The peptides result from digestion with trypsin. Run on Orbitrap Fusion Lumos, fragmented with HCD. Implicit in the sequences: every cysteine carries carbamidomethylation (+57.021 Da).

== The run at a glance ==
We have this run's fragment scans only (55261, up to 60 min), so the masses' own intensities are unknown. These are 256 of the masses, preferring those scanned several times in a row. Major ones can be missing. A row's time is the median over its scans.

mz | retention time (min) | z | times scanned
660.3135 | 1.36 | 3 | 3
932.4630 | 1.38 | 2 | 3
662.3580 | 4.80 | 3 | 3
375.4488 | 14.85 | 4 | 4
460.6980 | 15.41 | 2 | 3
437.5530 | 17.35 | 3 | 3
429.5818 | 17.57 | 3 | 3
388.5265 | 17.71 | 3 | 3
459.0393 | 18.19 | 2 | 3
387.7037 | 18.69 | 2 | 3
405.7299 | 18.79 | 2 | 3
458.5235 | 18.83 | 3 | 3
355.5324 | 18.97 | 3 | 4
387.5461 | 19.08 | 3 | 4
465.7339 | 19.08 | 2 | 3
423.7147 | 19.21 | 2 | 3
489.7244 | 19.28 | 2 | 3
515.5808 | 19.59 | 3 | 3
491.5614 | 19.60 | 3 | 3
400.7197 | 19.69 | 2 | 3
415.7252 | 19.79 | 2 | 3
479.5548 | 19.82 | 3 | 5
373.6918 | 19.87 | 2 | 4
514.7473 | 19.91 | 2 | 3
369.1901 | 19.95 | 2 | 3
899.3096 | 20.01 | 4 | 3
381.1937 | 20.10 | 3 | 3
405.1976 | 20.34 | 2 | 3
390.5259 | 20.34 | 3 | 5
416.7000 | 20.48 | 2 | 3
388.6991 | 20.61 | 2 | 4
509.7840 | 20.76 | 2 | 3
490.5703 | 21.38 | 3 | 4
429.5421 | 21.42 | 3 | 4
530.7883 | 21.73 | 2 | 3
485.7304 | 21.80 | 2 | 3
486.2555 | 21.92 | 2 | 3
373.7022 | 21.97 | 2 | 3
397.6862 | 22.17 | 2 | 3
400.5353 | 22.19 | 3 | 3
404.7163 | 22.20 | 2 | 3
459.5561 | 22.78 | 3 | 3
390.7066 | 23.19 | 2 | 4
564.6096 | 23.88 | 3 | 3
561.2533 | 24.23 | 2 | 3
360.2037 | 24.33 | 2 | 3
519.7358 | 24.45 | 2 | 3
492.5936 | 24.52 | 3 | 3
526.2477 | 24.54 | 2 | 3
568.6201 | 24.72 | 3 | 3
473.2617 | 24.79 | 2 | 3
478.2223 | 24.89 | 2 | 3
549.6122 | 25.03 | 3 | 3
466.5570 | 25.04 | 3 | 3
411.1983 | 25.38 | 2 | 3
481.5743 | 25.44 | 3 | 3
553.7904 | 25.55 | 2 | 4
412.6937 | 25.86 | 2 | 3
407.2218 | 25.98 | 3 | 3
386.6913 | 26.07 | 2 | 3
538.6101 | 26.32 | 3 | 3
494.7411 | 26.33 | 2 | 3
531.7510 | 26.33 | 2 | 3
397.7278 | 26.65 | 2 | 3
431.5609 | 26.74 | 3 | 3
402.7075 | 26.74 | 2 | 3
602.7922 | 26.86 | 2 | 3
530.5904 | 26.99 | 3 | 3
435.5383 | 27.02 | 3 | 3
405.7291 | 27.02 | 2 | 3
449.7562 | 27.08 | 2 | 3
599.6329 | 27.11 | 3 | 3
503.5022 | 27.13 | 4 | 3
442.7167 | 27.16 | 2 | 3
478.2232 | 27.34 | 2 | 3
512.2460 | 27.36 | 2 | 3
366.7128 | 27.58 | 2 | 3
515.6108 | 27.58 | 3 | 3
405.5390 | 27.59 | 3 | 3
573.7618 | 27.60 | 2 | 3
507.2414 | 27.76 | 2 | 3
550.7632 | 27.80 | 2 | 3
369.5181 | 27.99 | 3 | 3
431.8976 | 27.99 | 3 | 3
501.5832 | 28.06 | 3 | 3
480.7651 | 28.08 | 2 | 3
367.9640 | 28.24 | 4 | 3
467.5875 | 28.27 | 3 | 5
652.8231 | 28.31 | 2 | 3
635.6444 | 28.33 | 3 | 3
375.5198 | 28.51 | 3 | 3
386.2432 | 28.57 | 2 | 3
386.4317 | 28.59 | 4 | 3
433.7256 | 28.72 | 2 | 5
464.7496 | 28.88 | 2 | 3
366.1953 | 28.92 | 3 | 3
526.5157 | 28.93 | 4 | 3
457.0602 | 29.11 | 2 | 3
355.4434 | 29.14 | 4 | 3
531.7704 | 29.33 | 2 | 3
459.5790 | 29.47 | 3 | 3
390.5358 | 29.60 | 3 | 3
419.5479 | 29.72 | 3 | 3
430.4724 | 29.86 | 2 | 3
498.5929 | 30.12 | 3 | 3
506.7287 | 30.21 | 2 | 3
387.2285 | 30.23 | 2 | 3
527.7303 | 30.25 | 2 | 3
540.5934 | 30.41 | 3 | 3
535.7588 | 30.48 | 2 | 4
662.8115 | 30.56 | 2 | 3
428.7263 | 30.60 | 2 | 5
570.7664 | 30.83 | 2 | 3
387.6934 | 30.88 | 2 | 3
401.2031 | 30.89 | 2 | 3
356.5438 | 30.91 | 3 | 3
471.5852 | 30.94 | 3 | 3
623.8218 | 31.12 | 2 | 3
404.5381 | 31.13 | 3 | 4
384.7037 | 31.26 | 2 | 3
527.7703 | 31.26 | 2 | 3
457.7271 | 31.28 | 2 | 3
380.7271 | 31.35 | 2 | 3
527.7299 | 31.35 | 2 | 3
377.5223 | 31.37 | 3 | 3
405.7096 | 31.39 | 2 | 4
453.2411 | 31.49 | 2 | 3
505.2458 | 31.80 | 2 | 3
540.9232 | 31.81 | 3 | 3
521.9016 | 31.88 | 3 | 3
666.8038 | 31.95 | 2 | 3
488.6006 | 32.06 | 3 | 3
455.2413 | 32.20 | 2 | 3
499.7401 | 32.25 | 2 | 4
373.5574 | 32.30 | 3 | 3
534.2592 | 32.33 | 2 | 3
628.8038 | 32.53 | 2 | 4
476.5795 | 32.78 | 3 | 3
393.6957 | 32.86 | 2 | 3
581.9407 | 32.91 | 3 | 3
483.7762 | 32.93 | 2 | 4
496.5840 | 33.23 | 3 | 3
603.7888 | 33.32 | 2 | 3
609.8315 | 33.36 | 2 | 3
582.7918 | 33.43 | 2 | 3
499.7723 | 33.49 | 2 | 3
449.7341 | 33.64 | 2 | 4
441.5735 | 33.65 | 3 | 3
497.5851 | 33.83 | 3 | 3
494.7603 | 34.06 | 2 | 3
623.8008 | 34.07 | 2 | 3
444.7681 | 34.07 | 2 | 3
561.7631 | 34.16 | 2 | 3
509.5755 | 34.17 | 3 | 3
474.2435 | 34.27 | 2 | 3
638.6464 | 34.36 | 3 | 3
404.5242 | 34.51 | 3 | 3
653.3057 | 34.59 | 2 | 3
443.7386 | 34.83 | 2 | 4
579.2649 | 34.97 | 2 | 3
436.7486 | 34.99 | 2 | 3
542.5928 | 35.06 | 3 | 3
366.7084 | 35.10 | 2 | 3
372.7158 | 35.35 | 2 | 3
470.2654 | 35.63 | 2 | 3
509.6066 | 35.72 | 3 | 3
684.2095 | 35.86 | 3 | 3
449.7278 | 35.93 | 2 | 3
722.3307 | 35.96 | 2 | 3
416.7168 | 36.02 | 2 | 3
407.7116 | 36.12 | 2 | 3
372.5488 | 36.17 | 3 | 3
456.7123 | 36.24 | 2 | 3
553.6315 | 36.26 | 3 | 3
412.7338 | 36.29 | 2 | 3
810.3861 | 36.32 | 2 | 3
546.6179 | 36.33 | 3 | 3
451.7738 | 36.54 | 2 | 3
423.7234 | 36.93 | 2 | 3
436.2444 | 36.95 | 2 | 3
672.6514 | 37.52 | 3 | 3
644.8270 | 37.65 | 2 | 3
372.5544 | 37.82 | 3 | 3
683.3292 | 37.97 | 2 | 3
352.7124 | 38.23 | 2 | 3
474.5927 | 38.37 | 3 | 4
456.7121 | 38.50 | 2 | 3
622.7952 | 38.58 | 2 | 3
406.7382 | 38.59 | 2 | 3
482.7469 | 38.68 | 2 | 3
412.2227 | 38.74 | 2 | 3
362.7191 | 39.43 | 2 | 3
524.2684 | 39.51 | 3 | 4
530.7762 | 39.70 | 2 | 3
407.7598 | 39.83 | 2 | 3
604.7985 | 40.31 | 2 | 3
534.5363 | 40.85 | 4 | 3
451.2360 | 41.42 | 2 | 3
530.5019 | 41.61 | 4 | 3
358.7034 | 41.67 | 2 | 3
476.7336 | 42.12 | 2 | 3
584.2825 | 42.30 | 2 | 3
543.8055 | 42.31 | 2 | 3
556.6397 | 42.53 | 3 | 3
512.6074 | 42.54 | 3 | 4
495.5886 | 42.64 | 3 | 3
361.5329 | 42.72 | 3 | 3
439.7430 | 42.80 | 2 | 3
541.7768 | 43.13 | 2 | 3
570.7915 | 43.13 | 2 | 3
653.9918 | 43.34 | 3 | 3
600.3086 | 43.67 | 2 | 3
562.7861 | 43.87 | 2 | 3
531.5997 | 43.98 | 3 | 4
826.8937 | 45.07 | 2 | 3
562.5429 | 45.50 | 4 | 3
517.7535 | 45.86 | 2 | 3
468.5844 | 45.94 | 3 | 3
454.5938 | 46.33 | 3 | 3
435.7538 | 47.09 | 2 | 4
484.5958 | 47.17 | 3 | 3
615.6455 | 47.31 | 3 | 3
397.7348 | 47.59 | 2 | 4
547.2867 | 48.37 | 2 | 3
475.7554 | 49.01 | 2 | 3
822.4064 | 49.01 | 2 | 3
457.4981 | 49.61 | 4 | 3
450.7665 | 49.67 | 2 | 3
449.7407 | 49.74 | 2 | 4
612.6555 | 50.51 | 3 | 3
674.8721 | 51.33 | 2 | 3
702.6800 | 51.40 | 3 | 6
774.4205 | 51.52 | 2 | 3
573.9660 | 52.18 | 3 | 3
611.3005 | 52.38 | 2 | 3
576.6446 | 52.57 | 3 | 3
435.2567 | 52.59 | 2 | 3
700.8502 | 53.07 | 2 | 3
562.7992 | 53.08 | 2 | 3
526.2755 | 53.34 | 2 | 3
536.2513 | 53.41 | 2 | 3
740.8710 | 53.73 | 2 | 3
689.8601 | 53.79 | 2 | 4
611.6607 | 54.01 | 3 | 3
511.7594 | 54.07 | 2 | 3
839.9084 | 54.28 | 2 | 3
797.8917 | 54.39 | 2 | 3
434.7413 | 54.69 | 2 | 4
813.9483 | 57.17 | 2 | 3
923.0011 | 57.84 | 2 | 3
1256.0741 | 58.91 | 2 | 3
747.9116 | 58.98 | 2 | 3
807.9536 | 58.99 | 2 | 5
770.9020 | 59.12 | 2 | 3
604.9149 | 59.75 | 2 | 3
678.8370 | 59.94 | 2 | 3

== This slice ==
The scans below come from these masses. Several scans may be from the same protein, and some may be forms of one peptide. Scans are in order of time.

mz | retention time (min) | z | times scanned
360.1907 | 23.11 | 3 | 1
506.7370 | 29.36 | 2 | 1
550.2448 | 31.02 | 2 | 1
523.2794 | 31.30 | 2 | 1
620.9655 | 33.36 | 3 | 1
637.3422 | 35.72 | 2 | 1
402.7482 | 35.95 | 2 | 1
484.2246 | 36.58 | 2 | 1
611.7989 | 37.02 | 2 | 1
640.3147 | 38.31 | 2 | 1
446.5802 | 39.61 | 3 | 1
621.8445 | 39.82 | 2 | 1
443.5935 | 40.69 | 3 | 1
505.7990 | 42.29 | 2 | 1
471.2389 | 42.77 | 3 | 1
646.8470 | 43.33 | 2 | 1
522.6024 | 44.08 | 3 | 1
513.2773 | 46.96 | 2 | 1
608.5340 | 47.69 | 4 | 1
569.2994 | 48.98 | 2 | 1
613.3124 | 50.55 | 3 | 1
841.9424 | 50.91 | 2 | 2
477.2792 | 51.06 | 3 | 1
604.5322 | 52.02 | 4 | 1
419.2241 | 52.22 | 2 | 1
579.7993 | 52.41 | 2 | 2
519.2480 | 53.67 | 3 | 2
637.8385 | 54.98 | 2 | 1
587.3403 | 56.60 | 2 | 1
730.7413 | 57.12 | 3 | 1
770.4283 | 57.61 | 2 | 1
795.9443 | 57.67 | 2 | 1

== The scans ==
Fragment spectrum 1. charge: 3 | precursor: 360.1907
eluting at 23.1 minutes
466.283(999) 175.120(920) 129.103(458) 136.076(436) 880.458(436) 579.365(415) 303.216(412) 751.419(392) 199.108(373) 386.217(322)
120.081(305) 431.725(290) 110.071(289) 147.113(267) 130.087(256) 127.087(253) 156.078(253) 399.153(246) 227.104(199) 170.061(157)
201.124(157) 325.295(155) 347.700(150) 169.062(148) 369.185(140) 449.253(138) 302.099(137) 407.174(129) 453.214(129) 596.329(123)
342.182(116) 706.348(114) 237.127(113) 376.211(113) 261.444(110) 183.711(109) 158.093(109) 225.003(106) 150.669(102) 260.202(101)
Suggested sequence: TPEGDIYKR
Conf.: near certain
Peak annotations:
| m/z | ion |
|---|---|
| 466.283 | y3 |
| 175.120 | y1 |
| 136.076 | Imm-Y |
| 880.458 | y7 |
| 579.365 | y4 |
| 303.216 | y2 |
| 751.419 | y6 |
| 199.108 | b2 |
| 431.725 | y7-H2O^2 |
| 399.153 | PEGD internal |
| 227.104 | PE internal |
| 347.700 | y5^2 |
| 449.253 | y3-NH3 |
| 302.099 | EGD internal |
| 376.211 | y6^2 |
| 158.093 | y1-NH3 |

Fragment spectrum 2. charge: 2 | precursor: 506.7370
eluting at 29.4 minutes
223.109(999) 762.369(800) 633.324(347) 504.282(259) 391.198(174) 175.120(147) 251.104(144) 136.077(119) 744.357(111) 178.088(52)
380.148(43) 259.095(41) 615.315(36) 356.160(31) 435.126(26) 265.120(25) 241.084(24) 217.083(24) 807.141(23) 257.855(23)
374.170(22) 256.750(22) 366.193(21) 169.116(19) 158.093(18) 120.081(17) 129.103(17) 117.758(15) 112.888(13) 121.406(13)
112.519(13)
Suggested sequence: SYEEISER
Conf.: near certain
Peak annotations:
| m/z | ion |
|---|---|
| 223.109 | a2 |
| 762.369 | y6 |
| 633.324 | y5 |
| 504.282 | y4 |
| 391.198 | y3 |
| 175.120 | y1 |
| 251.104 | b2 |
| 136.077 | Imm-Y |
| 744.357 | y6-H2O |
| 380.148 | b3 |
| 259.095 | EE internal |
| 615.315 | y5-H2O |
| 241.084 | EE-H2O internal |
| 217.083 | SE internal |
| 374.170 | y3-NH3 |
| 158.093 | y1-NH3 |

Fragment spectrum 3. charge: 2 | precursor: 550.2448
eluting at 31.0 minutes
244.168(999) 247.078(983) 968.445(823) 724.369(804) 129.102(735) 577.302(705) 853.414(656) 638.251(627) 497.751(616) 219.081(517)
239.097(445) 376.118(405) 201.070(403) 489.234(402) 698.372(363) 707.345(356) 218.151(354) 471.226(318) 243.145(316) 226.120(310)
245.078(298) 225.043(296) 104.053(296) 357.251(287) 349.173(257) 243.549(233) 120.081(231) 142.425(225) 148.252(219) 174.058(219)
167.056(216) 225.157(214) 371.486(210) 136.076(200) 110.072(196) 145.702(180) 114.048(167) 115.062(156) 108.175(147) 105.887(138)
Suggested sequence: MDEFGSTNKA
Conf.: near certain
Peak annotations:
| m/z | ion |
|---|---|
| 247.078 | b2 |
| 968.445 | y9 |
| 724.369 | y7 |
| 577.302 | y6 |
| 853.414 | y8 |
| 219.081 | a2 |
| 376.118 | b3 |
| 707.345 | y7-NH3 |
| 218.151 | y2 |
| 104.053 | Imm-M |
| 120.081 | Imm-F |

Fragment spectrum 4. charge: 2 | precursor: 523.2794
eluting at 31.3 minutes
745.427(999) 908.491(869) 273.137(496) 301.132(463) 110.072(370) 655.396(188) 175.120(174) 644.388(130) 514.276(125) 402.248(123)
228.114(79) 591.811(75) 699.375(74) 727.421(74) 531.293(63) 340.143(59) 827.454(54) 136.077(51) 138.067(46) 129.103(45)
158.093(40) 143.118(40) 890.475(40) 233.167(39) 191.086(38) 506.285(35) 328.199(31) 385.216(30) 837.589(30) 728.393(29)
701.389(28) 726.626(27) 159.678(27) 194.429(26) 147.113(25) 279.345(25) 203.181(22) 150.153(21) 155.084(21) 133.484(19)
Suggested sequence: HYTLEAGVR
Conf.: near certain
Peak annotations:
| m/z | ion |
|---|---|
| 745.427 | y7 |
| 908.491 | y8 |
| 273.137 | a2 |
| 301.132 | b2 |
| 110.072 | Imm-H |
| 175.120 | y1 |
| 514.276 | precursor-H2O^2 |
| 402.248 | y4 |
| 727.421 | y7-H2O |
| 531.293 | y5 |
| 136.077 | Imm-Y |
| 158.093 | y1-NH3 |
| 890.475 | y8-H2O |
| 728.393 | y7-NH3 |

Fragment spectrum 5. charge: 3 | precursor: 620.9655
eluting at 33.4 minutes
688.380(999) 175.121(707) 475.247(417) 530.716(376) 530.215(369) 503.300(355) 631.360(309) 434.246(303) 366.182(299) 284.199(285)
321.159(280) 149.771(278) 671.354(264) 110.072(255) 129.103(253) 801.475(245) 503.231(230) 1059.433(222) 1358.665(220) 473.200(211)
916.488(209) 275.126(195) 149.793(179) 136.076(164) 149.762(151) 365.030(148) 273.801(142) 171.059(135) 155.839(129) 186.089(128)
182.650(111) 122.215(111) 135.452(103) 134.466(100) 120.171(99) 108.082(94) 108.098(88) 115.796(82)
Suggested sequence: IDHHPNDDDLGQNTIR isolated at M+1
Conf.: near certain
Peak annotations:
| m/z | ion |
|---|---|
| 688.380 | y6 |
| 175.121 | y1 |
| 475.247 | a4 |
| 530.716 | b9^2 isotope |
| 530.215 | b9^2 |
| 503.300 | y4 |
| 631.360 | y5 |
| 366.182 | b3 |
| 671.354 | y6-NH3 |
| 110.072 | Imm-H |
| 801.475 | y7 |
| 503.231 | b4 |
| 1059.433 | b9 |
| 916.488 | y8 |
| 275.126 | HH internal |
| 186.089 | GQ internal |

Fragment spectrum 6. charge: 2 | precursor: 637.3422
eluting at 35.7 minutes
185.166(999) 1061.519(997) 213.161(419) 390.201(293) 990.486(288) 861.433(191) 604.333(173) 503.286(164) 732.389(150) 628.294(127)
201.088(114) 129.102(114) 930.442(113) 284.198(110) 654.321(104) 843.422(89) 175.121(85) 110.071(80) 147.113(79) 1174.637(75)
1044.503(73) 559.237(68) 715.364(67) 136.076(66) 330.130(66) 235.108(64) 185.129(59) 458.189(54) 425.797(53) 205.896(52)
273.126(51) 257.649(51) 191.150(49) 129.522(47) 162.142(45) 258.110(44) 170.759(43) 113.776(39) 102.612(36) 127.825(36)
Suggested sequence: VIAEEQTINEK
Conf.: near certain
Peak annotations:
| m/z | ion |
|---|---|
| 185.166 | a2 |
| 1061.519 | y9 |
| 213.161 | b2 |
| 390.201 | y3 |
| 990.486 | y8 |
| 861.433 | y7 |
| 604.333 | y5 |
| 503.286 | y4 |
| 732.389 | y6 |
| 201.088 | AE internal |
| 129.102 | y1-H2O |
| 284.198 | b3 |
| 843.422 | y7-H2O |
| 147.113 | y1 |
| 1044.503 | y9-NH3 |
| 715.364 | y6-NH3 |
| 330.130 | AEE internal |
| 185.129 | IA internal |
| 458.189 | AEEQ internal |
| 258.110 | EQ internal |

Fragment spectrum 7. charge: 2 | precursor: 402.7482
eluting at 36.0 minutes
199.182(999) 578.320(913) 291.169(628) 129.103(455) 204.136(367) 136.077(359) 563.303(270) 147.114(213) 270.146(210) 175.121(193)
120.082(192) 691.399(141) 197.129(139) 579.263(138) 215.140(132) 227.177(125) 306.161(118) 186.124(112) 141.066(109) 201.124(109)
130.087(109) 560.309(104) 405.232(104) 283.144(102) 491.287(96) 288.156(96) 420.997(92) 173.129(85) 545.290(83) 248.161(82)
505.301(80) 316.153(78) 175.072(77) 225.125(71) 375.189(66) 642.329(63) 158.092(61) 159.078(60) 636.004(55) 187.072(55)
Suggested sequence: LISSLSGK
Conf.: near certain
Peak annotations:
| m/z | ion |
|---|---|
| 199.182 | a2 |
| 578.320 | y6 |
| 291.169 | y3 |
| 129.103 | y1-H2O |
| 204.136 | y2 |
| 147.114 | y1 |
| 270.146 | ISS-H2O internal |
| 691.399 | y7 |
| 227.177 | b2 |
| 186.124 | y2-H2O |
| 201.124 | IS internal |
| 130.087 | y1-NH3 |
| 560.309 | y6-H2O |
| 491.287 | y5 |
| 288.156 | ISS internal |
| 173.129 | IS-CO internal |
| 175.072 | SS internal |
| 375.189 | SSLS internal |

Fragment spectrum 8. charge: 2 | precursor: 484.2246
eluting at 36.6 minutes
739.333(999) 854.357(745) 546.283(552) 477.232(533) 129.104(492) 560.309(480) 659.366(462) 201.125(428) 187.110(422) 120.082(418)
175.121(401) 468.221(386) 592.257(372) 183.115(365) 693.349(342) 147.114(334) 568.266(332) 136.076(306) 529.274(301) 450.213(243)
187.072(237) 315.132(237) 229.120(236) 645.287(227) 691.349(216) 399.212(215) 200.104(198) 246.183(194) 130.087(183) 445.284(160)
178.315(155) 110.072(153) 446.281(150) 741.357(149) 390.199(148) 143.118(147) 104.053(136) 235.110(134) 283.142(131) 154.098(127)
Suggested sequence: LDFDSNEK
Conf.: near certain
Peak annotations:
| m/z | ion |
|---|---|
| 739.333 | y6 |
| 854.357 | y7 |
| 477.232 | y4 |
| 129.104 | y1-H2O |
| 201.125 | a2 |
| 120.082 | Imm-F |
| 592.257 | y5 |
| 147.114 | y1 |
| 229.120 | b2 |
| 130.087 | y1-NH3 |
| 390.199 | y3 |

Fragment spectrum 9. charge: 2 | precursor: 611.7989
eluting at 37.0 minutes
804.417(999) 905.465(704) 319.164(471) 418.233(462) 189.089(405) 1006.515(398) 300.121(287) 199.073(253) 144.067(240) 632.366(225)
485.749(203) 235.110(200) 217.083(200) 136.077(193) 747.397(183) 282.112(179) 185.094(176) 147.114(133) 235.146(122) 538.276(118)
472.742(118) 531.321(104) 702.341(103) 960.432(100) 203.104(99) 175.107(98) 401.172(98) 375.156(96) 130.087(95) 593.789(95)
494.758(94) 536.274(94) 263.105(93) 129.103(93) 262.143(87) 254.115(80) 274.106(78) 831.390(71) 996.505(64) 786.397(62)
Suggested sequence: DTTTGDTIVGDK
Conf.: near certain
Peak annotations:
| m/z | ion |
|---|---|
| 804.417 | y8 |
| 905.465 | y9 |
| 319.164 | y3 |
| 418.233 | y4 |
| 189.089 | a2 |
| 1006.515 | y10 |
| 300.121 | b3-H2O |
| 199.073 | b2-H2O |
| 632.366 | y6 |
| 217.083 | b2 |
| 747.397 | y7 |
| 185.094 | TT-H2O internal |
| 147.114 | y1 |
| 531.321 | y5 |
| 203.104 | TT internal |
| 401.172 | b4-H2O |
| 375.156 | TTGD internal |
| 130.087 | y1-NH3 |
| 494.758 | y10-H2O^2 |
| 129.103 | y1-H2O |
| 262.143 | y2 |
| 274.106 | TGD internal |

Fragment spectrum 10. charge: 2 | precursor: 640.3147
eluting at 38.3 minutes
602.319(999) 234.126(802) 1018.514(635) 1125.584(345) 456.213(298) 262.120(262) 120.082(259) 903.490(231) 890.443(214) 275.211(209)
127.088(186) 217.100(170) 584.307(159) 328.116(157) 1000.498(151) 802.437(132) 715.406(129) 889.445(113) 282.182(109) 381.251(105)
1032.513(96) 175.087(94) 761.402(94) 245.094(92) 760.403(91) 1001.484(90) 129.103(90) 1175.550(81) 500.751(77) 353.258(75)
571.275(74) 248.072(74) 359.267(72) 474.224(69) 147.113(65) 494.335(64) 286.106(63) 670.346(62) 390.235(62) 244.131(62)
Suggested sequence: NFDTSIPDDKK
Conf.: near certain
Peak annotations:
| m/z | ion |
|---|---|
| 602.319 | y5 |
| 234.126 | a2 |
| 1018.514 | y9 |
| 456.213 | PDDK internal |
| 262.120 | b2 |
| 120.082 | Imm-F |
| 903.490 | y8 |
| 275.211 | y2 |
| 584.307 | y5-H2O |
| 328.116 | PDD internal |
| 1000.498 | y9-H2O |
| 802.437 | y7 |
| 715.406 | y6 |
| 245.094 | b2-NH3 |
| 1001.484 | y9-NH3 |
| 129.103 | y1-H2O |
| 500.751 | y9-H2O^2 |
| 147.113 | y1 |
| 390.235 | y3 |
| 244.131 | DK internal |

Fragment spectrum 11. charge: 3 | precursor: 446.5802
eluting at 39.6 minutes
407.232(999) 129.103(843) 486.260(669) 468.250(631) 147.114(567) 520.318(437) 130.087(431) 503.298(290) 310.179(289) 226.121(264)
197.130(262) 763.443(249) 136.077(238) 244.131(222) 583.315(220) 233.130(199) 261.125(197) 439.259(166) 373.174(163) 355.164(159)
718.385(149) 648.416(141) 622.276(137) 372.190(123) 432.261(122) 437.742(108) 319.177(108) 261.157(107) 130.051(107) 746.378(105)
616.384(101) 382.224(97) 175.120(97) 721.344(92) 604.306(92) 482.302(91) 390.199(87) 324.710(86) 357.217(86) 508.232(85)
Suggested sequence: AHNNANVLALGSR isolated at M+1
Conf.: very likely
Peak annotations:
| m/z | ion |
|---|---|
| 503.298 | y5 |
| 622.276 | b6 |
| 432.261 | y4 |
| 319.177 | y3 |
| 616.384 | y6 |
| 175.120 | y1 |
| 721.344 | b7 |
| 508.232 | b5 |

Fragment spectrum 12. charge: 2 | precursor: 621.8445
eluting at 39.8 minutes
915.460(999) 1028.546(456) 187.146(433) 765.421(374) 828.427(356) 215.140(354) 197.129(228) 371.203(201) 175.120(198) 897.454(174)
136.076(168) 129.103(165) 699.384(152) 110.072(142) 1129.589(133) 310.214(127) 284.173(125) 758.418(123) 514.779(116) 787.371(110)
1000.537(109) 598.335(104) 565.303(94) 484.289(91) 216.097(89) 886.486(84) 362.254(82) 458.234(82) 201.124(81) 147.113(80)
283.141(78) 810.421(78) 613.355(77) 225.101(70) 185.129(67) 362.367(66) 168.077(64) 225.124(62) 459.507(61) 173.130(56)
Suggested sequence: ITISETNLSHK
Conf.: near certain
Peak annotations:
| m/z | ion |
|---|---|
| 915.460 | y8 |
| 1028.546 | y9 |
| 187.146 | a2 |
| 828.427 | y7 |
| 215.140 | b2 |
| 197.129 | b2-H2O |
| 371.203 | y3 |
| 897.454 | y8-H2O |
| 129.103 | y1-H2O |
| 699.384 | y6 |
| 110.072 | Imm-H |
| 1129.589 | y10 |
| 310.214 | b3-H2O |
| 284.173 | y2 |
| 514.779 | y9^2 |
| 598.335 | y5 |
| 565.303 | y10^2 |
| 484.289 | y4 |
| 216.097 | TN internal |
| 458.234 | y8^2 |
| 201.124 | IS internal |
| 147.113 | y1 |
| 810.421 | y7-H2O |
| 225.101 | SH internal |
| 173.130 | IS-CO internal |

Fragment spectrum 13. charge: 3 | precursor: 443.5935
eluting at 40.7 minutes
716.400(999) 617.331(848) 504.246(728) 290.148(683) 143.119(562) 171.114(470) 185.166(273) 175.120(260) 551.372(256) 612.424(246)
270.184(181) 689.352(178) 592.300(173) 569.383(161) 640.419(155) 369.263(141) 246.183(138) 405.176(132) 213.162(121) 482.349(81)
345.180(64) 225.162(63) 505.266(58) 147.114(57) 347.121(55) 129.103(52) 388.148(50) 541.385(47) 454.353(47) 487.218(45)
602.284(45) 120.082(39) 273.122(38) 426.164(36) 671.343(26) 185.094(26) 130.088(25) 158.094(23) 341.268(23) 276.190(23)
Suggested sequence: RVLISAPSGSDVK
Conf.: near certain
Peak annotations:
| m/z | ion |
|---|---|
| 551.372 | b5-H2O |
| 612.424 | a6 |
| 689.352 | y7 |
| 592.300 | y6 |
| 569.383 | b5 |
| 640.419 | b6 |
| 369.263 | b3 |
| 246.183 | y2 |
| 482.349 | b4 |
| 345.180 | y7^2 |
| 505.266 | y5 |
| 147.114 | y1 |
| 347.121 | SGSD internal |
| 129.103 | y1-H2O |
| 541.385 | a5 |
| 454.353 | a4 |
| 120.082 | b2-NH3^2 |
| 671.343 | y7-H2O |
| 130.088 | y1-NH3 |
| 341.268 | a3 |
| 276.190 | b5-H2O^2 |

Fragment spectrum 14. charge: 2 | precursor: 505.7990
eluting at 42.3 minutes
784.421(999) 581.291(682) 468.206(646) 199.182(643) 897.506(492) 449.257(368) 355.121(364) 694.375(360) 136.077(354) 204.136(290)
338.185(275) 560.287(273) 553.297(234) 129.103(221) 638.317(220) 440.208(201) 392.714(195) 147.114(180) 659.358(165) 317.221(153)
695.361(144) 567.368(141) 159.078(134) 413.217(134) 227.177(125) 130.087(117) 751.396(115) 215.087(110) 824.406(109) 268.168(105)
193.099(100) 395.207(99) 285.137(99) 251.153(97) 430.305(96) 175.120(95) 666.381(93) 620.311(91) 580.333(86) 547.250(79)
Suggested sequence: ILGCHIIGK
Conf.: near certain
Peak annotations:
| m/z | ion |
|---|---|
| 784.421 | y7 |
| 581.291 | b5 |
| 468.206 | LGCH internal |
| 199.182 | a2 |
| 897.506 | y8 |
| 449.257 | y8^2 |
| 355.121 | GCH internal |
| 694.375 | b6 |
| 204.136 | y2 |
| 553.297 | a5 |
| 129.103 | y1-H2O |
| 392.714 | y7^2 |
| 147.114 | y1 |
| 317.221 | y3 |
| 567.368 | y5 |
| 227.177 | b2 |
| 130.087 | y1-NH3 |
| 251.153 | HI internal |
| 430.305 | y4 |
| 666.381 | a6 |

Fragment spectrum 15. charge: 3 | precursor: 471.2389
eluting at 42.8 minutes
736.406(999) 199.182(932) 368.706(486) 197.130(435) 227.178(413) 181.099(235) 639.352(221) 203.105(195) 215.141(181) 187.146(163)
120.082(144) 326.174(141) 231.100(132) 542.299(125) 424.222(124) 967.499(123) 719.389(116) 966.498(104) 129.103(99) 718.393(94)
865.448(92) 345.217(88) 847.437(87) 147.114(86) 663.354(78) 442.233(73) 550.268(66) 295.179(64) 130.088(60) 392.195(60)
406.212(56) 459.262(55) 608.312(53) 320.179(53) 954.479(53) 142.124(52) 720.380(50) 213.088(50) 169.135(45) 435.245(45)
Suggested sequence: EITNSGFLDCKK
Conf.: very likely
Peak annotations:
| m/z | ion |
|---|---|
| 215.141 | a2 |
| 120.082 | Imm-F |
| 326.174 | b3-H2O |
| 129.103 | y1-H2O |
| 147.114 | y1 |
| 663.354 | y5 |
| 550.268 | y4 |
| 130.088 | y1-NH3 |
| 954.479 | y8 |
| 435.245 | y3 |

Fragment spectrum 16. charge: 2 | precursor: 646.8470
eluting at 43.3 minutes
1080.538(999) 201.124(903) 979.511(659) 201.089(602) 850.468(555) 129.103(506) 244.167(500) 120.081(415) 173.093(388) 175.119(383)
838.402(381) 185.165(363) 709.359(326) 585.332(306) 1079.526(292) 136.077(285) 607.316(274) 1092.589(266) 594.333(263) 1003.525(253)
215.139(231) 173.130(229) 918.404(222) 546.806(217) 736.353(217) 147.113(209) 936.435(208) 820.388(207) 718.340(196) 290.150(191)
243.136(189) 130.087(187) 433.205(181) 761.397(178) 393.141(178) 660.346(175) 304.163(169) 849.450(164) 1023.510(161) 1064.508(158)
Suggested sequence: AEIESYKDLPK
Conf.: near certain
Peak annotations:
| m/z | ion |
|---|---|
| 979.511 | y8 |
| 201.089 | b2 |
| 850.468 | y7 |
| 129.103 | y1-H2O |
| 244.167 | y2 |
| 173.093 | a2 |
| 136.077 | Imm-Y |
| 1092.589 | y9 |
| 546.806 | y9^2 |
| 147.113 | y1 |
| 936.435 | b8 |
| 130.087 | y1-NH3 |

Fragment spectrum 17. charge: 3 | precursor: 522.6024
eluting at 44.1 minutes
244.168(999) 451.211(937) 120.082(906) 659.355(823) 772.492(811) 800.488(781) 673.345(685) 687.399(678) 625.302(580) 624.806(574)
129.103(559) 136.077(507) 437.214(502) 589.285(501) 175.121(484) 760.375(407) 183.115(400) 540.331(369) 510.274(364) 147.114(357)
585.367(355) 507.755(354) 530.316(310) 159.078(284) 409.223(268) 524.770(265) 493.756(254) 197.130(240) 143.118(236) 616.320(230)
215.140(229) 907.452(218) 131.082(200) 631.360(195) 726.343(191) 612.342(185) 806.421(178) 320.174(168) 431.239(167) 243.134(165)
Suggested sequence: RYPLEFSGGQQQR
Conf.: near certain
Peak annotations:
| m/z | ion |
|---|---|
| 120.082 | Imm-F |
| 659.355 | b5 |
| 673.345 | y6 |
| 136.077 | Imm-Y |
| 175.121 | y1 |
| 760.375 | y7 |
| 530.316 | b4 |
| 616.320 | y5 |
| 907.452 | y8 |
| 631.360 | a5 |
| 806.421 | b6 |
| 320.174 | b2 |
| 431.239 | y3 |

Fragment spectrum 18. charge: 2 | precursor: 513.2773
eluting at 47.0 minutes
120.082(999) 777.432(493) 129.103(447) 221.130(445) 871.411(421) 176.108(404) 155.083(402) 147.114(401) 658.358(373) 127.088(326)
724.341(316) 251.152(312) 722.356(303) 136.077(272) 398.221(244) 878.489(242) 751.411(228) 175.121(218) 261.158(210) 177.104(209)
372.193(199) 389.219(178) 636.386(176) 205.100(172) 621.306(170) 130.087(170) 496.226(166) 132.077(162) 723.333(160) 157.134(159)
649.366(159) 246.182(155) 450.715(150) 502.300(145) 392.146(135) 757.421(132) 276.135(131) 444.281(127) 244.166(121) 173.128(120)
Suggested sequence: FTGAFIQNK
Conf.: near certain
Peak annotations:
| m/z | ion |
|---|---|
| 120.082 | Imm-F |
| 777.432 | y7 |
| 129.103 | y1-H2O |
| 221.130 | a2 |
| 147.114 | y1 |
| 878.489 | y8 |
| 261.158 | y2 |
| 372.193 | y3-NH3 |
| 389.219 | y3 |
| 130.087 | y1-NH3 |
| 649.366 | y5 |
| 502.300 | y4 |
| 276.135 | GAF internal |

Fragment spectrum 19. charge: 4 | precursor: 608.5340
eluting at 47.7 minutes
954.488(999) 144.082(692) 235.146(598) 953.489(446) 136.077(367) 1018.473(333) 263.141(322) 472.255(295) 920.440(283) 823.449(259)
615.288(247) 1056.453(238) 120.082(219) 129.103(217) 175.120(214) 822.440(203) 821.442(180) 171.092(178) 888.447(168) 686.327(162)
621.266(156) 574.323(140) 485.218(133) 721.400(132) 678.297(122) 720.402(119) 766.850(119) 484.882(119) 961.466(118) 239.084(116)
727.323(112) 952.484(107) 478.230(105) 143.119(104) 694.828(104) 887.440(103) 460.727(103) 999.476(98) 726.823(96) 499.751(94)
Suggested sequence: ESFSSIIASGPNSSM[Oxidation]PHAHTSDR
Conf.: very likely
Peak annotations:
| m/z | ion |
|---|---|
| 920.440 | y8 |
| 615.288 | y5 |
| 120.082 | Imm-F |
| 175.120 | y1 |
| 686.327 | y6 |
| 485.218 | y13^3 isotope |
| 678.297 | y12^2 |
| 484.882 | y13^3 |
| 961.466 | b10-H2O |
| 727.323 | y13^2 isotope |
| 478.230 | y4 |
| 694.828 | y13-CH4SO^2 |
| 460.727 | y8^2 |
| 726.823 | y13^2 |

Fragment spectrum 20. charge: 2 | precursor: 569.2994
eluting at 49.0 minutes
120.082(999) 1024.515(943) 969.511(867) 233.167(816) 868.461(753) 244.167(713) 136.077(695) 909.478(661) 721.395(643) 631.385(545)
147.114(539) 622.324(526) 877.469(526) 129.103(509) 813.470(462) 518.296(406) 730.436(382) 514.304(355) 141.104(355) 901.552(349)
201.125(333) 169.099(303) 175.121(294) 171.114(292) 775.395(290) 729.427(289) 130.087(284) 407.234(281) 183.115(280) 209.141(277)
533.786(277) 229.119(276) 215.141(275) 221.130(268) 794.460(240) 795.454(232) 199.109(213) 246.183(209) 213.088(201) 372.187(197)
Suggested sequence: LDN[Deamidated]YINSAVK
Conf.: near certain
Peak annotations:
| m/z | ion |
|---|---|
| 1024.515 | y9 |
| 136.077 | Imm-Y |
| 909.478 | y8 |
| 631.385 | y6 |
| 147.114 | y1 |
| 129.103 | y1-H2O |
| 518.296 | y5 |
| 201.125 | a2 |
| 130.087 | y1-NH3 |
| 229.119 | b2 |
| 794.460 | y7 |
| 246.183 | y2 |

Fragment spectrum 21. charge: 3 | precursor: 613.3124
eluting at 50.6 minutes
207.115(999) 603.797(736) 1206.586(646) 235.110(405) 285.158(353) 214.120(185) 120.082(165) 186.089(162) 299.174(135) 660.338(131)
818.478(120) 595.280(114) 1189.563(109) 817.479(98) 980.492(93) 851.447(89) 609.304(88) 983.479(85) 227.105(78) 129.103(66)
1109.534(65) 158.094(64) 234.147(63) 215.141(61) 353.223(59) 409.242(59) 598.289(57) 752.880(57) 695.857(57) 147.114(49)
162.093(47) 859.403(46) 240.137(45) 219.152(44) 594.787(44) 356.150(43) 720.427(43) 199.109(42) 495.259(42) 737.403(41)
Suggested sequence: SFVNALPEENKNFNSK
Conf.: near certain
Peak annotations:
| m/z | ion |
|---|---|
| 207.115 | a2 |
| 603.797 | y10^2 |
| 1206.586 | y10 |
| 235.110 | b2 |
| 285.158 | VNA internal |
| 214.120 | VN internal |
| 120.082 | Imm-F |
| 186.089 | NA internal |
| 299.174 | NAL internal |
| 660.338 | y11^2 |
| 595.280 | y10-NH3^2 |
| 1189.563 | y10-NH3 |
| 980.492 | y8 |
| 851.447 | y7 |
| 609.304 | y5 |
| 227.105 | PE internal |
| 129.103 | y1-H2O |
| 1109.534 | y9 |
| 158.094 | NA-CO internal |
| 234.147 | y2 |
| 598.289 | PEENK internal |
| 752.880 | y13^2 |
| 695.857 | y12^2 |
| 147.114 | y1 |
| 594.787 | y10-H2O^2 |
| 356.150 | PEE internal |
| 199.109 | PE-CO internal |
| 495.259 | y4 |
| 737.403 | y6 |

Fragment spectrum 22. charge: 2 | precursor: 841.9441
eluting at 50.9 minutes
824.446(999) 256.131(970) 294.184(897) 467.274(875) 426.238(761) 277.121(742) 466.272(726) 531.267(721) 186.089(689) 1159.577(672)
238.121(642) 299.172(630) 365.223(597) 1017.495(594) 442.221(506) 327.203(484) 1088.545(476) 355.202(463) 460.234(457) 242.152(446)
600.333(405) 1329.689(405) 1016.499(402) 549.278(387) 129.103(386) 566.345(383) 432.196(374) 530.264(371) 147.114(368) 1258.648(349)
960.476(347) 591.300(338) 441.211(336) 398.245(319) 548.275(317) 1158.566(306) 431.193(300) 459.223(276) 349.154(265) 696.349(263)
Suggested sequence: PSAVAVAAGPAAEVSEEK
Conf.: very likely
Peak annotations:
| m/z | ion |
|---|---|
| 256.131 | b3 |
| 426.238 | b5 |
| 238.121 | b3-H2O |
| 299.172 | VAAG internal |
| 327.203 | a4 |
| 355.202 | b4 |
| 242.152 | AVA internal |
| 1016.499 | y10 |
| 129.103 | y1-H2O |
| 147.114 | y1 |
| 591.300 | y5 |
| 398.245 | a5 |
| 1158.566 | y12 |

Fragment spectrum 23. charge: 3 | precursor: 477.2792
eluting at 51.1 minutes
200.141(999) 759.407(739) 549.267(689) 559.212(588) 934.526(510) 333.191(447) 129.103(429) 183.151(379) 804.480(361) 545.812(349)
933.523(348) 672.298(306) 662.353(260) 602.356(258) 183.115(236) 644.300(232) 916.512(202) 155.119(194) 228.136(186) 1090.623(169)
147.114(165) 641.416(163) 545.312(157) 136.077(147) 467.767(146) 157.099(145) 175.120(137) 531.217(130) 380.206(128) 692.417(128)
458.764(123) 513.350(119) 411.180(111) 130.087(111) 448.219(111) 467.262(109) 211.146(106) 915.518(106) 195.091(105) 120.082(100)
Suggested sequence: NLLGVEYQRPIK
Conf.: near certain
Peak annotations:
| m/z | ion |
|---|---|
| 200.141 | a2 |
| 129.103 | y1-H2O |
| 804.480 | y6 |
| 933.523 | y7 |
| 228.136 | b2 |
| 147.114 | y1 |
| 641.416 | y5 |
| 545.312 | y9^2 |
| 136.077 | Imm-Y |
| 513.350 | y4 |
| 130.087 | y1-NH3 |
| 467.262 | y7^2 |
| 915.518 | y7-H2O |
Likely co-fragmented peptide: HGFCGIPITDTGR/3 at m/z 477.57, with y1 175.120, b2 195.091, y3 333.191, y4 448.219, y5 549.267, b5 559.212, y6 662.353, b6 672.298, y7 759.407

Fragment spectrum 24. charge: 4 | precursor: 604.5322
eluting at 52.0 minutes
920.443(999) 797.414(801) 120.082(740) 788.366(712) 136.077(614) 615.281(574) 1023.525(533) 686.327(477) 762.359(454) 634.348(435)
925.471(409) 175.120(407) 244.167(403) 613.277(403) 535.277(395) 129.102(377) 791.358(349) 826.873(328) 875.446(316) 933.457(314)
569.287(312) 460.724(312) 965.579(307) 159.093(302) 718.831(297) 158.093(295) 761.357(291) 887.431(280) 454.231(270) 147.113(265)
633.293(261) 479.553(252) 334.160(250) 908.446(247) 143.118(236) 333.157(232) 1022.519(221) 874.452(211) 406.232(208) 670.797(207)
Against scan 19, the neutral mass is about 16.01 Da lighter. The peaks in common include that scan's y1, y6, y8 and y8^2. Shifted by that mass, divided by the ion's charge: scan 19's y13^2 to 718.831, y13^3 to 479.553.
Suggested sequence: ESFSSIIASGPNSSMPHAHTSDR
Conf.: very likely
Peak annotations:
| m/z | ion |
|---|---|
| 920.443 | y8 |
| 120.082 | Imm-F |
| 686.327 | y6 |
| 175.120 | y1 |
| 613.277 | y11^2 |
| 460.724 | y8^2 |
| 718.831 | y13^2 |
| 158.093 | y1-NH3 |
| 633.293 | b6-H2O |
| 479.553 | y13^3 |

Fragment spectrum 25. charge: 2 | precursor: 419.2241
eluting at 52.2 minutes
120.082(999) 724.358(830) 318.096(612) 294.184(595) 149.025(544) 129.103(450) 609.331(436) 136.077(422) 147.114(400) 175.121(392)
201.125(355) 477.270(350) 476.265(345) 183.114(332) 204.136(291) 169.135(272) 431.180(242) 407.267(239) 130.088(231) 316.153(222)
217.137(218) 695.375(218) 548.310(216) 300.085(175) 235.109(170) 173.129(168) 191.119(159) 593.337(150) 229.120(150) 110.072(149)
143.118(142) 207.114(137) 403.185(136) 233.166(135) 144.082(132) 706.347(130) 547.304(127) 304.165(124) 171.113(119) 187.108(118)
Suggested sequence: LDSDLFK
Conf.: near certain
Peak annotations:
| m/z | ion |
|---|---|
| 120.082 | Imm-F |
| 724.358 | y6 |
| 318.096 | DSD internal |
| 294.184 | y2 |
| 129.103 | y1-H2O |
| 609.331 | y5 |
| 147.114 | y1 |
| 201.125 | a2 |
| 431.180 | b4 |
| 407.267 | y3 |
| 130.088 | y1-NH3 |
| 316.153 | b3 |
| 300.085 | DSD-H2O internal |
| 229.120 | b2 |
| 403.185 | a4 |
| 706.347 | y6-H2O |

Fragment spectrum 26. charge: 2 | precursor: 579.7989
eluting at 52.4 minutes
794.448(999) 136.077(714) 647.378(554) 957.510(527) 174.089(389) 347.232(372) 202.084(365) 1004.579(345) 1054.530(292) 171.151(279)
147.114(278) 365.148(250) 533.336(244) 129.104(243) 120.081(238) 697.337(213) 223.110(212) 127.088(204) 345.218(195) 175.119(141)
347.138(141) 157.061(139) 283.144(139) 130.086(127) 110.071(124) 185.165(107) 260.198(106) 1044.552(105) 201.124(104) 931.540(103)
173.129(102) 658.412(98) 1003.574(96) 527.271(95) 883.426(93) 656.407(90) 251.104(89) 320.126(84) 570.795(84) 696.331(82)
Suggested sequence: NSYFNSVSIK
Conf.: near certain
Peak annotations:
| m/z | ion |
|---|---|
| 794.448 | y7 |
| 136.077 | Imm-Y |
| 647.378 | y6 |
| 957.510 | y8 |
| 174.089 | a2 |
| 347.232 | y3 |
| 202.084 | b2 |
| 147.114 | y1 |
| 365.148 | b3 |
| 533.336 | y5 |
| 129.104 | y1-H2O |
| 120.081 | Imm-F |
| 223.110 | SY-CO internal |
| 347.138 | b3-H2O |
| 130.086 | y1-NH3 |
| 260.198 | y2 |
| 1044.552 | y9 |
| 201.124 | SI internal |
| 173.129 | SI-CO internal |
| 251.104 | SY internal |
| 570.795 | precursor-H2O^2 |

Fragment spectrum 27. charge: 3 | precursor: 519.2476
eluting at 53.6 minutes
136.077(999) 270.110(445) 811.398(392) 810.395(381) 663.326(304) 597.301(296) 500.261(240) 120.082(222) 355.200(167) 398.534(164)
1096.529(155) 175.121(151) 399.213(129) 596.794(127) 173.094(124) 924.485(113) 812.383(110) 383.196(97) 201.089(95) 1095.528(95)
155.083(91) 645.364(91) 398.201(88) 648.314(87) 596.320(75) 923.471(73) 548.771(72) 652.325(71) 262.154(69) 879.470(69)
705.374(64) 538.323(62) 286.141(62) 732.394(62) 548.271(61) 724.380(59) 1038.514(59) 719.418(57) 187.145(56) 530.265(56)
Suggested sequence: EAYPGDIFYTHSR
Conf.: near certain
Peak annotations:
| m/z | ion |
|---|---|
| 136.077 | Imm-Y |
| 270.110 | PGD internal |
| 811.398 | y6 isotope |
| 810.395 | y6 |
| 663.326 | y5 |
| 500.261 | y4 |
| 120.082 | Imm-F |
| 175.121 | y1 |
| 399.213 | y3 |
| 596.794 | y10^2 |
| 173.094 | a2 |
| 383.196 | PGDI internal |
| 201.089 | b2 |
| 1095.528 | y9 |
| 155.083 | PG internal |
| 398.201 | y10^3 |
| 923.471 | y7 |
| 548.771 | y9^2 isotope |
| 262.154 | y2 |
| 286.141 | GDI internal |
| 548.271 | y9^2 |
| 1038.514 | y8 |
| 530.265 | PGDIF internal |

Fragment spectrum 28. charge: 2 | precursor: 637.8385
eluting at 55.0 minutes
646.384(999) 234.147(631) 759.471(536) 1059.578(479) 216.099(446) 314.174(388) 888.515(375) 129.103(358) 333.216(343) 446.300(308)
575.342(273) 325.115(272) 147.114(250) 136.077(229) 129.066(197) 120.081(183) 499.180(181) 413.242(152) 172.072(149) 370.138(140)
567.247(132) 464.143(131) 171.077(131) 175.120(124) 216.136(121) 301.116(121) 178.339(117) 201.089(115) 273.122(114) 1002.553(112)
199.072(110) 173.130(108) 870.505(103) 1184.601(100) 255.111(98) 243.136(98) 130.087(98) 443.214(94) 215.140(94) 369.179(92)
Suggested sequence: TNGNEIAELVSK
Conf.: near certain
Peak annotations:
| m/z | ion |
|---|---|
| 646.384 | y6 |
| 234.147 | y2 |
| 759.471 | y7 |
| 1059.578 | y10 |
| 216.099 | b2 |
| 314.174 | EIA internal |
| 888.515 | y8 |
| 129.103 | y1-H2O |
| 333.216 | y3 |
| 446.300 | y4 |
| 575.342 | y5 |
| 147.114 | y1 |
| 499.180 | b5-NH3 |
| 413.242 | AELV internal |
| 172.072 | NG internal |
| 370.138 | b4-NH3 |
| 216.136 | y2-H2O |
| 301.116 | GNE internal |
| 201.089 | AE internal |
| 273.122 | b3 |
| 1002.553 | y9 |
| 199.072 | b2-NH3 |
| 870.505 | y8-H2O |
| 255.111 | b3-H2O |
| 243.136 | EI internal |
| 130.087 | y1-NH3 |
| 443.214 | EIAE internal |
| 215.140 | EI-CO internal |

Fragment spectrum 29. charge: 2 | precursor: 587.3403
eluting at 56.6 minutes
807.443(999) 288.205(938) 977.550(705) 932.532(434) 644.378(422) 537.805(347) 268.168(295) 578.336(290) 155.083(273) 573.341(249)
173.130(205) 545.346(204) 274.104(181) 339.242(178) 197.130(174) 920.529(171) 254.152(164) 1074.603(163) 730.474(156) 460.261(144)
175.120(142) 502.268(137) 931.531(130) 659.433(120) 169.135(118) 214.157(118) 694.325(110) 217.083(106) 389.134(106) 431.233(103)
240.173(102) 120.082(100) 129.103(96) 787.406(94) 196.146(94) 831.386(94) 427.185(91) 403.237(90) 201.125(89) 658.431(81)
Suggested sequence: VPGIYAIGDIR
Conf.: near certain
Peak annotations:
| m/z | ion |
|---|---|
| 807.443 | y7 |
| 288.205 | y2 |
| 977.550 | y9 |
| 644.378 | y6 |
| 537.805 | y10^2 |
| 268.168 | PGI internal |
| 578.336 | precursor-H2O^2 |
| 155.083 | PG internal |
| 573.341 | y5 |
| 197.130 | b2 |
| 920.529 | y8 |
| 254.152 | b3 |
| 1074.603 | y10 |
| 175.120 | y1 |
| 502.268 | PGIYA internal |
| 169.135 | a2 |
| 431.233 | PGIY internal |
| 403.237 | y3 |

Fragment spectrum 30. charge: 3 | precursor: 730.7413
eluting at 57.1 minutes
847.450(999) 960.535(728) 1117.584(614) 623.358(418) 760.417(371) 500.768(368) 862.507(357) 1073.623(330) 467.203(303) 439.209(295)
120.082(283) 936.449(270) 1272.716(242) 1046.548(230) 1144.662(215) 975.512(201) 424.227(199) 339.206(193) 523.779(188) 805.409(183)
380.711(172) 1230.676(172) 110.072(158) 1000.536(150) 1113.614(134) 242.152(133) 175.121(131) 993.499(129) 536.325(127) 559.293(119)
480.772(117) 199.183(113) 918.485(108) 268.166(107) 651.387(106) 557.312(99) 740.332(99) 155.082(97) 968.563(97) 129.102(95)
Suggested sequence: ANSGHPGIALGAAIISHSLFTR
Conf.: very likely
Peak annotations:
| m/z | ion |
|---|---|
| 847.450 | y7 |
| 960.535 | y8 |
| 1117.584 | b13 |
| 623.358 | y5 |
| 760.417 | y6 |
| 862.507 | y17^2 |
| 1073.623 | y9 |
| 467.203 | b5 |
| 439.209 | a5 |
| 120.082 | Imm-F |
| 1272.716 | y12 |
| 1046.548 | b12 |
| 1144.662 | y10 |
| 975.512 | b11 |
| 424.227 | y7^2 |
| 339.206 | PGIA internal |
| 523.779 | b12^2 |
| 805.409 | b9 |
| 380.711 | y6^2 |
| 1230.676 | b14 |
| 110.072 | Imm-H |
| 242.152 | GIA internal |
| 175.121 | y1 |
| 536.325 | y4 |
| 559.293 | b13^2 |
| 480.772 | y8^2 |
| 918.485 | b10 |
| 268.166 | PGI internal |
| 155.082 | PG internal |

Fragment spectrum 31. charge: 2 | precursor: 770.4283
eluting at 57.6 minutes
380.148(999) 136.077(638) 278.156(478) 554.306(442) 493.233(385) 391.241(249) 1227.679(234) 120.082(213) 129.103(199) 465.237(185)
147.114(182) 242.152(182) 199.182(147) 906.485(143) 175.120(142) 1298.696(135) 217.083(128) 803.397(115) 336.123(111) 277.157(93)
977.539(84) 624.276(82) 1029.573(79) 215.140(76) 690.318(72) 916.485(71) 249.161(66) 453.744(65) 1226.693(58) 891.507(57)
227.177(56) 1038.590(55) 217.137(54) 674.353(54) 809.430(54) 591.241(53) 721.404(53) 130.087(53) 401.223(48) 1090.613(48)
Suggested sequence: IQAPTLLIVGEDDR
Conf.: near certain
Peak annotations:
| m/z | ion |
|---|---|
| 1227.679 | y11 |
| 242.152 | b2 |
| 175.120 | y1 |
| 1298.696 | y12 |
| 803.397 | y7 |
| 1029.573 | y9 |
| 690.318 | y6 |
| 916.485 | y8 |
| 591.241 | y5 |

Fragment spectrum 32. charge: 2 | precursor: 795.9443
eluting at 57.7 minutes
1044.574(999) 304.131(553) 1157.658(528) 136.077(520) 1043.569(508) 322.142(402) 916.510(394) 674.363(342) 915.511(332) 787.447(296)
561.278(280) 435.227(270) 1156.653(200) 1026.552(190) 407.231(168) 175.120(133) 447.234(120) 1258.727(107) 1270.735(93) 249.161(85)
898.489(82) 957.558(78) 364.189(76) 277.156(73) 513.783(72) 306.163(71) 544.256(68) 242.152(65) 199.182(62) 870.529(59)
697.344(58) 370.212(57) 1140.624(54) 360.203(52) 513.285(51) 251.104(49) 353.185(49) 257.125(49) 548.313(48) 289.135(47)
Suggested sequence: ASYLIQQLINSNAR
Conf.: near certain
Peak annotations:
| m/z | ion |
|---|---|
| 304.131 | b3-H2O |
| 136.077 | Imm-Y |
| 1043.569 | y9 |
| 322.142 | b3 |
| 674.363 | y6 |
| 915.511 | y8 |
| 787.447 | y7 |
| 561.278 | y5 |
| 435.227 | b4 |
| 1156.653 | y10 |
| 407.231 | a4 |
| 175.120 | y1 |
| 447.234 | y4 |
| 249.161 | YL-CO internal |
| 898.489 | y8-NH3 |
| 364.189 | SYL internal |
| 277.156 | YL internal |
| 544.256 | y5-NH3 |
| 242.152 | IQ internal |
| 370.212 | IQQ internal |
| 360.203 | y3 |
| 513.285 | y9-H2O^2 |
| 251.104 | SY internal |
| 257.125 | QQ internal |
| 548.313 | b5 |

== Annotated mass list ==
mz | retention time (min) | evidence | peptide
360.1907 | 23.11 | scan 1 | TPEGDIYKR
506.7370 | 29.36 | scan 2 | SYEEISER
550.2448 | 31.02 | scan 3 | MDEFGSTNKA
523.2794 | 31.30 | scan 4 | HYTLEAGVR
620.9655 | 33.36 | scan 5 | IDHHPNDDDLGQNTIR isolated at M+1
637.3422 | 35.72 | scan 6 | VIAEEQTINEK
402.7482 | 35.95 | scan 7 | LISSLSGK
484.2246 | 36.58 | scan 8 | LDFDSNEK
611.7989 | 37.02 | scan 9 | DTTTGDTIVGDK
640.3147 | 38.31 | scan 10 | NFDTSIPDDKK
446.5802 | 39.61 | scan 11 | AHNNANVLALGSR isolated at M+1
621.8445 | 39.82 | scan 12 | ITISETNLSHK
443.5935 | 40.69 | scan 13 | RVLISAPSGSDVK
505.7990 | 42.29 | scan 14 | ILGCHIIGK
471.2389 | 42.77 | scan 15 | EITNSGFLDCKK
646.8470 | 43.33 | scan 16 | AEIESYKDLPK
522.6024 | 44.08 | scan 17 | RYPLEFSGGQQQR
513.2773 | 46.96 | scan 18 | FTGAFIQNK
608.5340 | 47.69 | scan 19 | ESFSSIIASGPNSSM[Oxidation]PHAHTSDR
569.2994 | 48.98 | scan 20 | LDN[Deamidated]YINSAVK
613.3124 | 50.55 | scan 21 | SFVNALPEENKNFNSK
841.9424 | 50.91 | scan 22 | PSAVAVAAGPAAEVSEEK
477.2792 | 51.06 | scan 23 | NLLGVEYQRPIK
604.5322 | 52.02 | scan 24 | ESFSSIIASGPNSSMPHAHTSDR
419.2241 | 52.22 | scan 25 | LDSDLFK
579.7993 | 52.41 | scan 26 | NSYFNSVSIK
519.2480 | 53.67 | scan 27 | EAYPGDIFYTHSR
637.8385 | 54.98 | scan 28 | TNGNEIAELVSK
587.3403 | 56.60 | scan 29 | VPGIYAIGDIR
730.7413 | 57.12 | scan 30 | ANSGHPGIALGAAIISHSLFTR
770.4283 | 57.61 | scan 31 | IQAPTLLIVGEDDR
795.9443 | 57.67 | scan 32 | ASYLIQQLINSNAR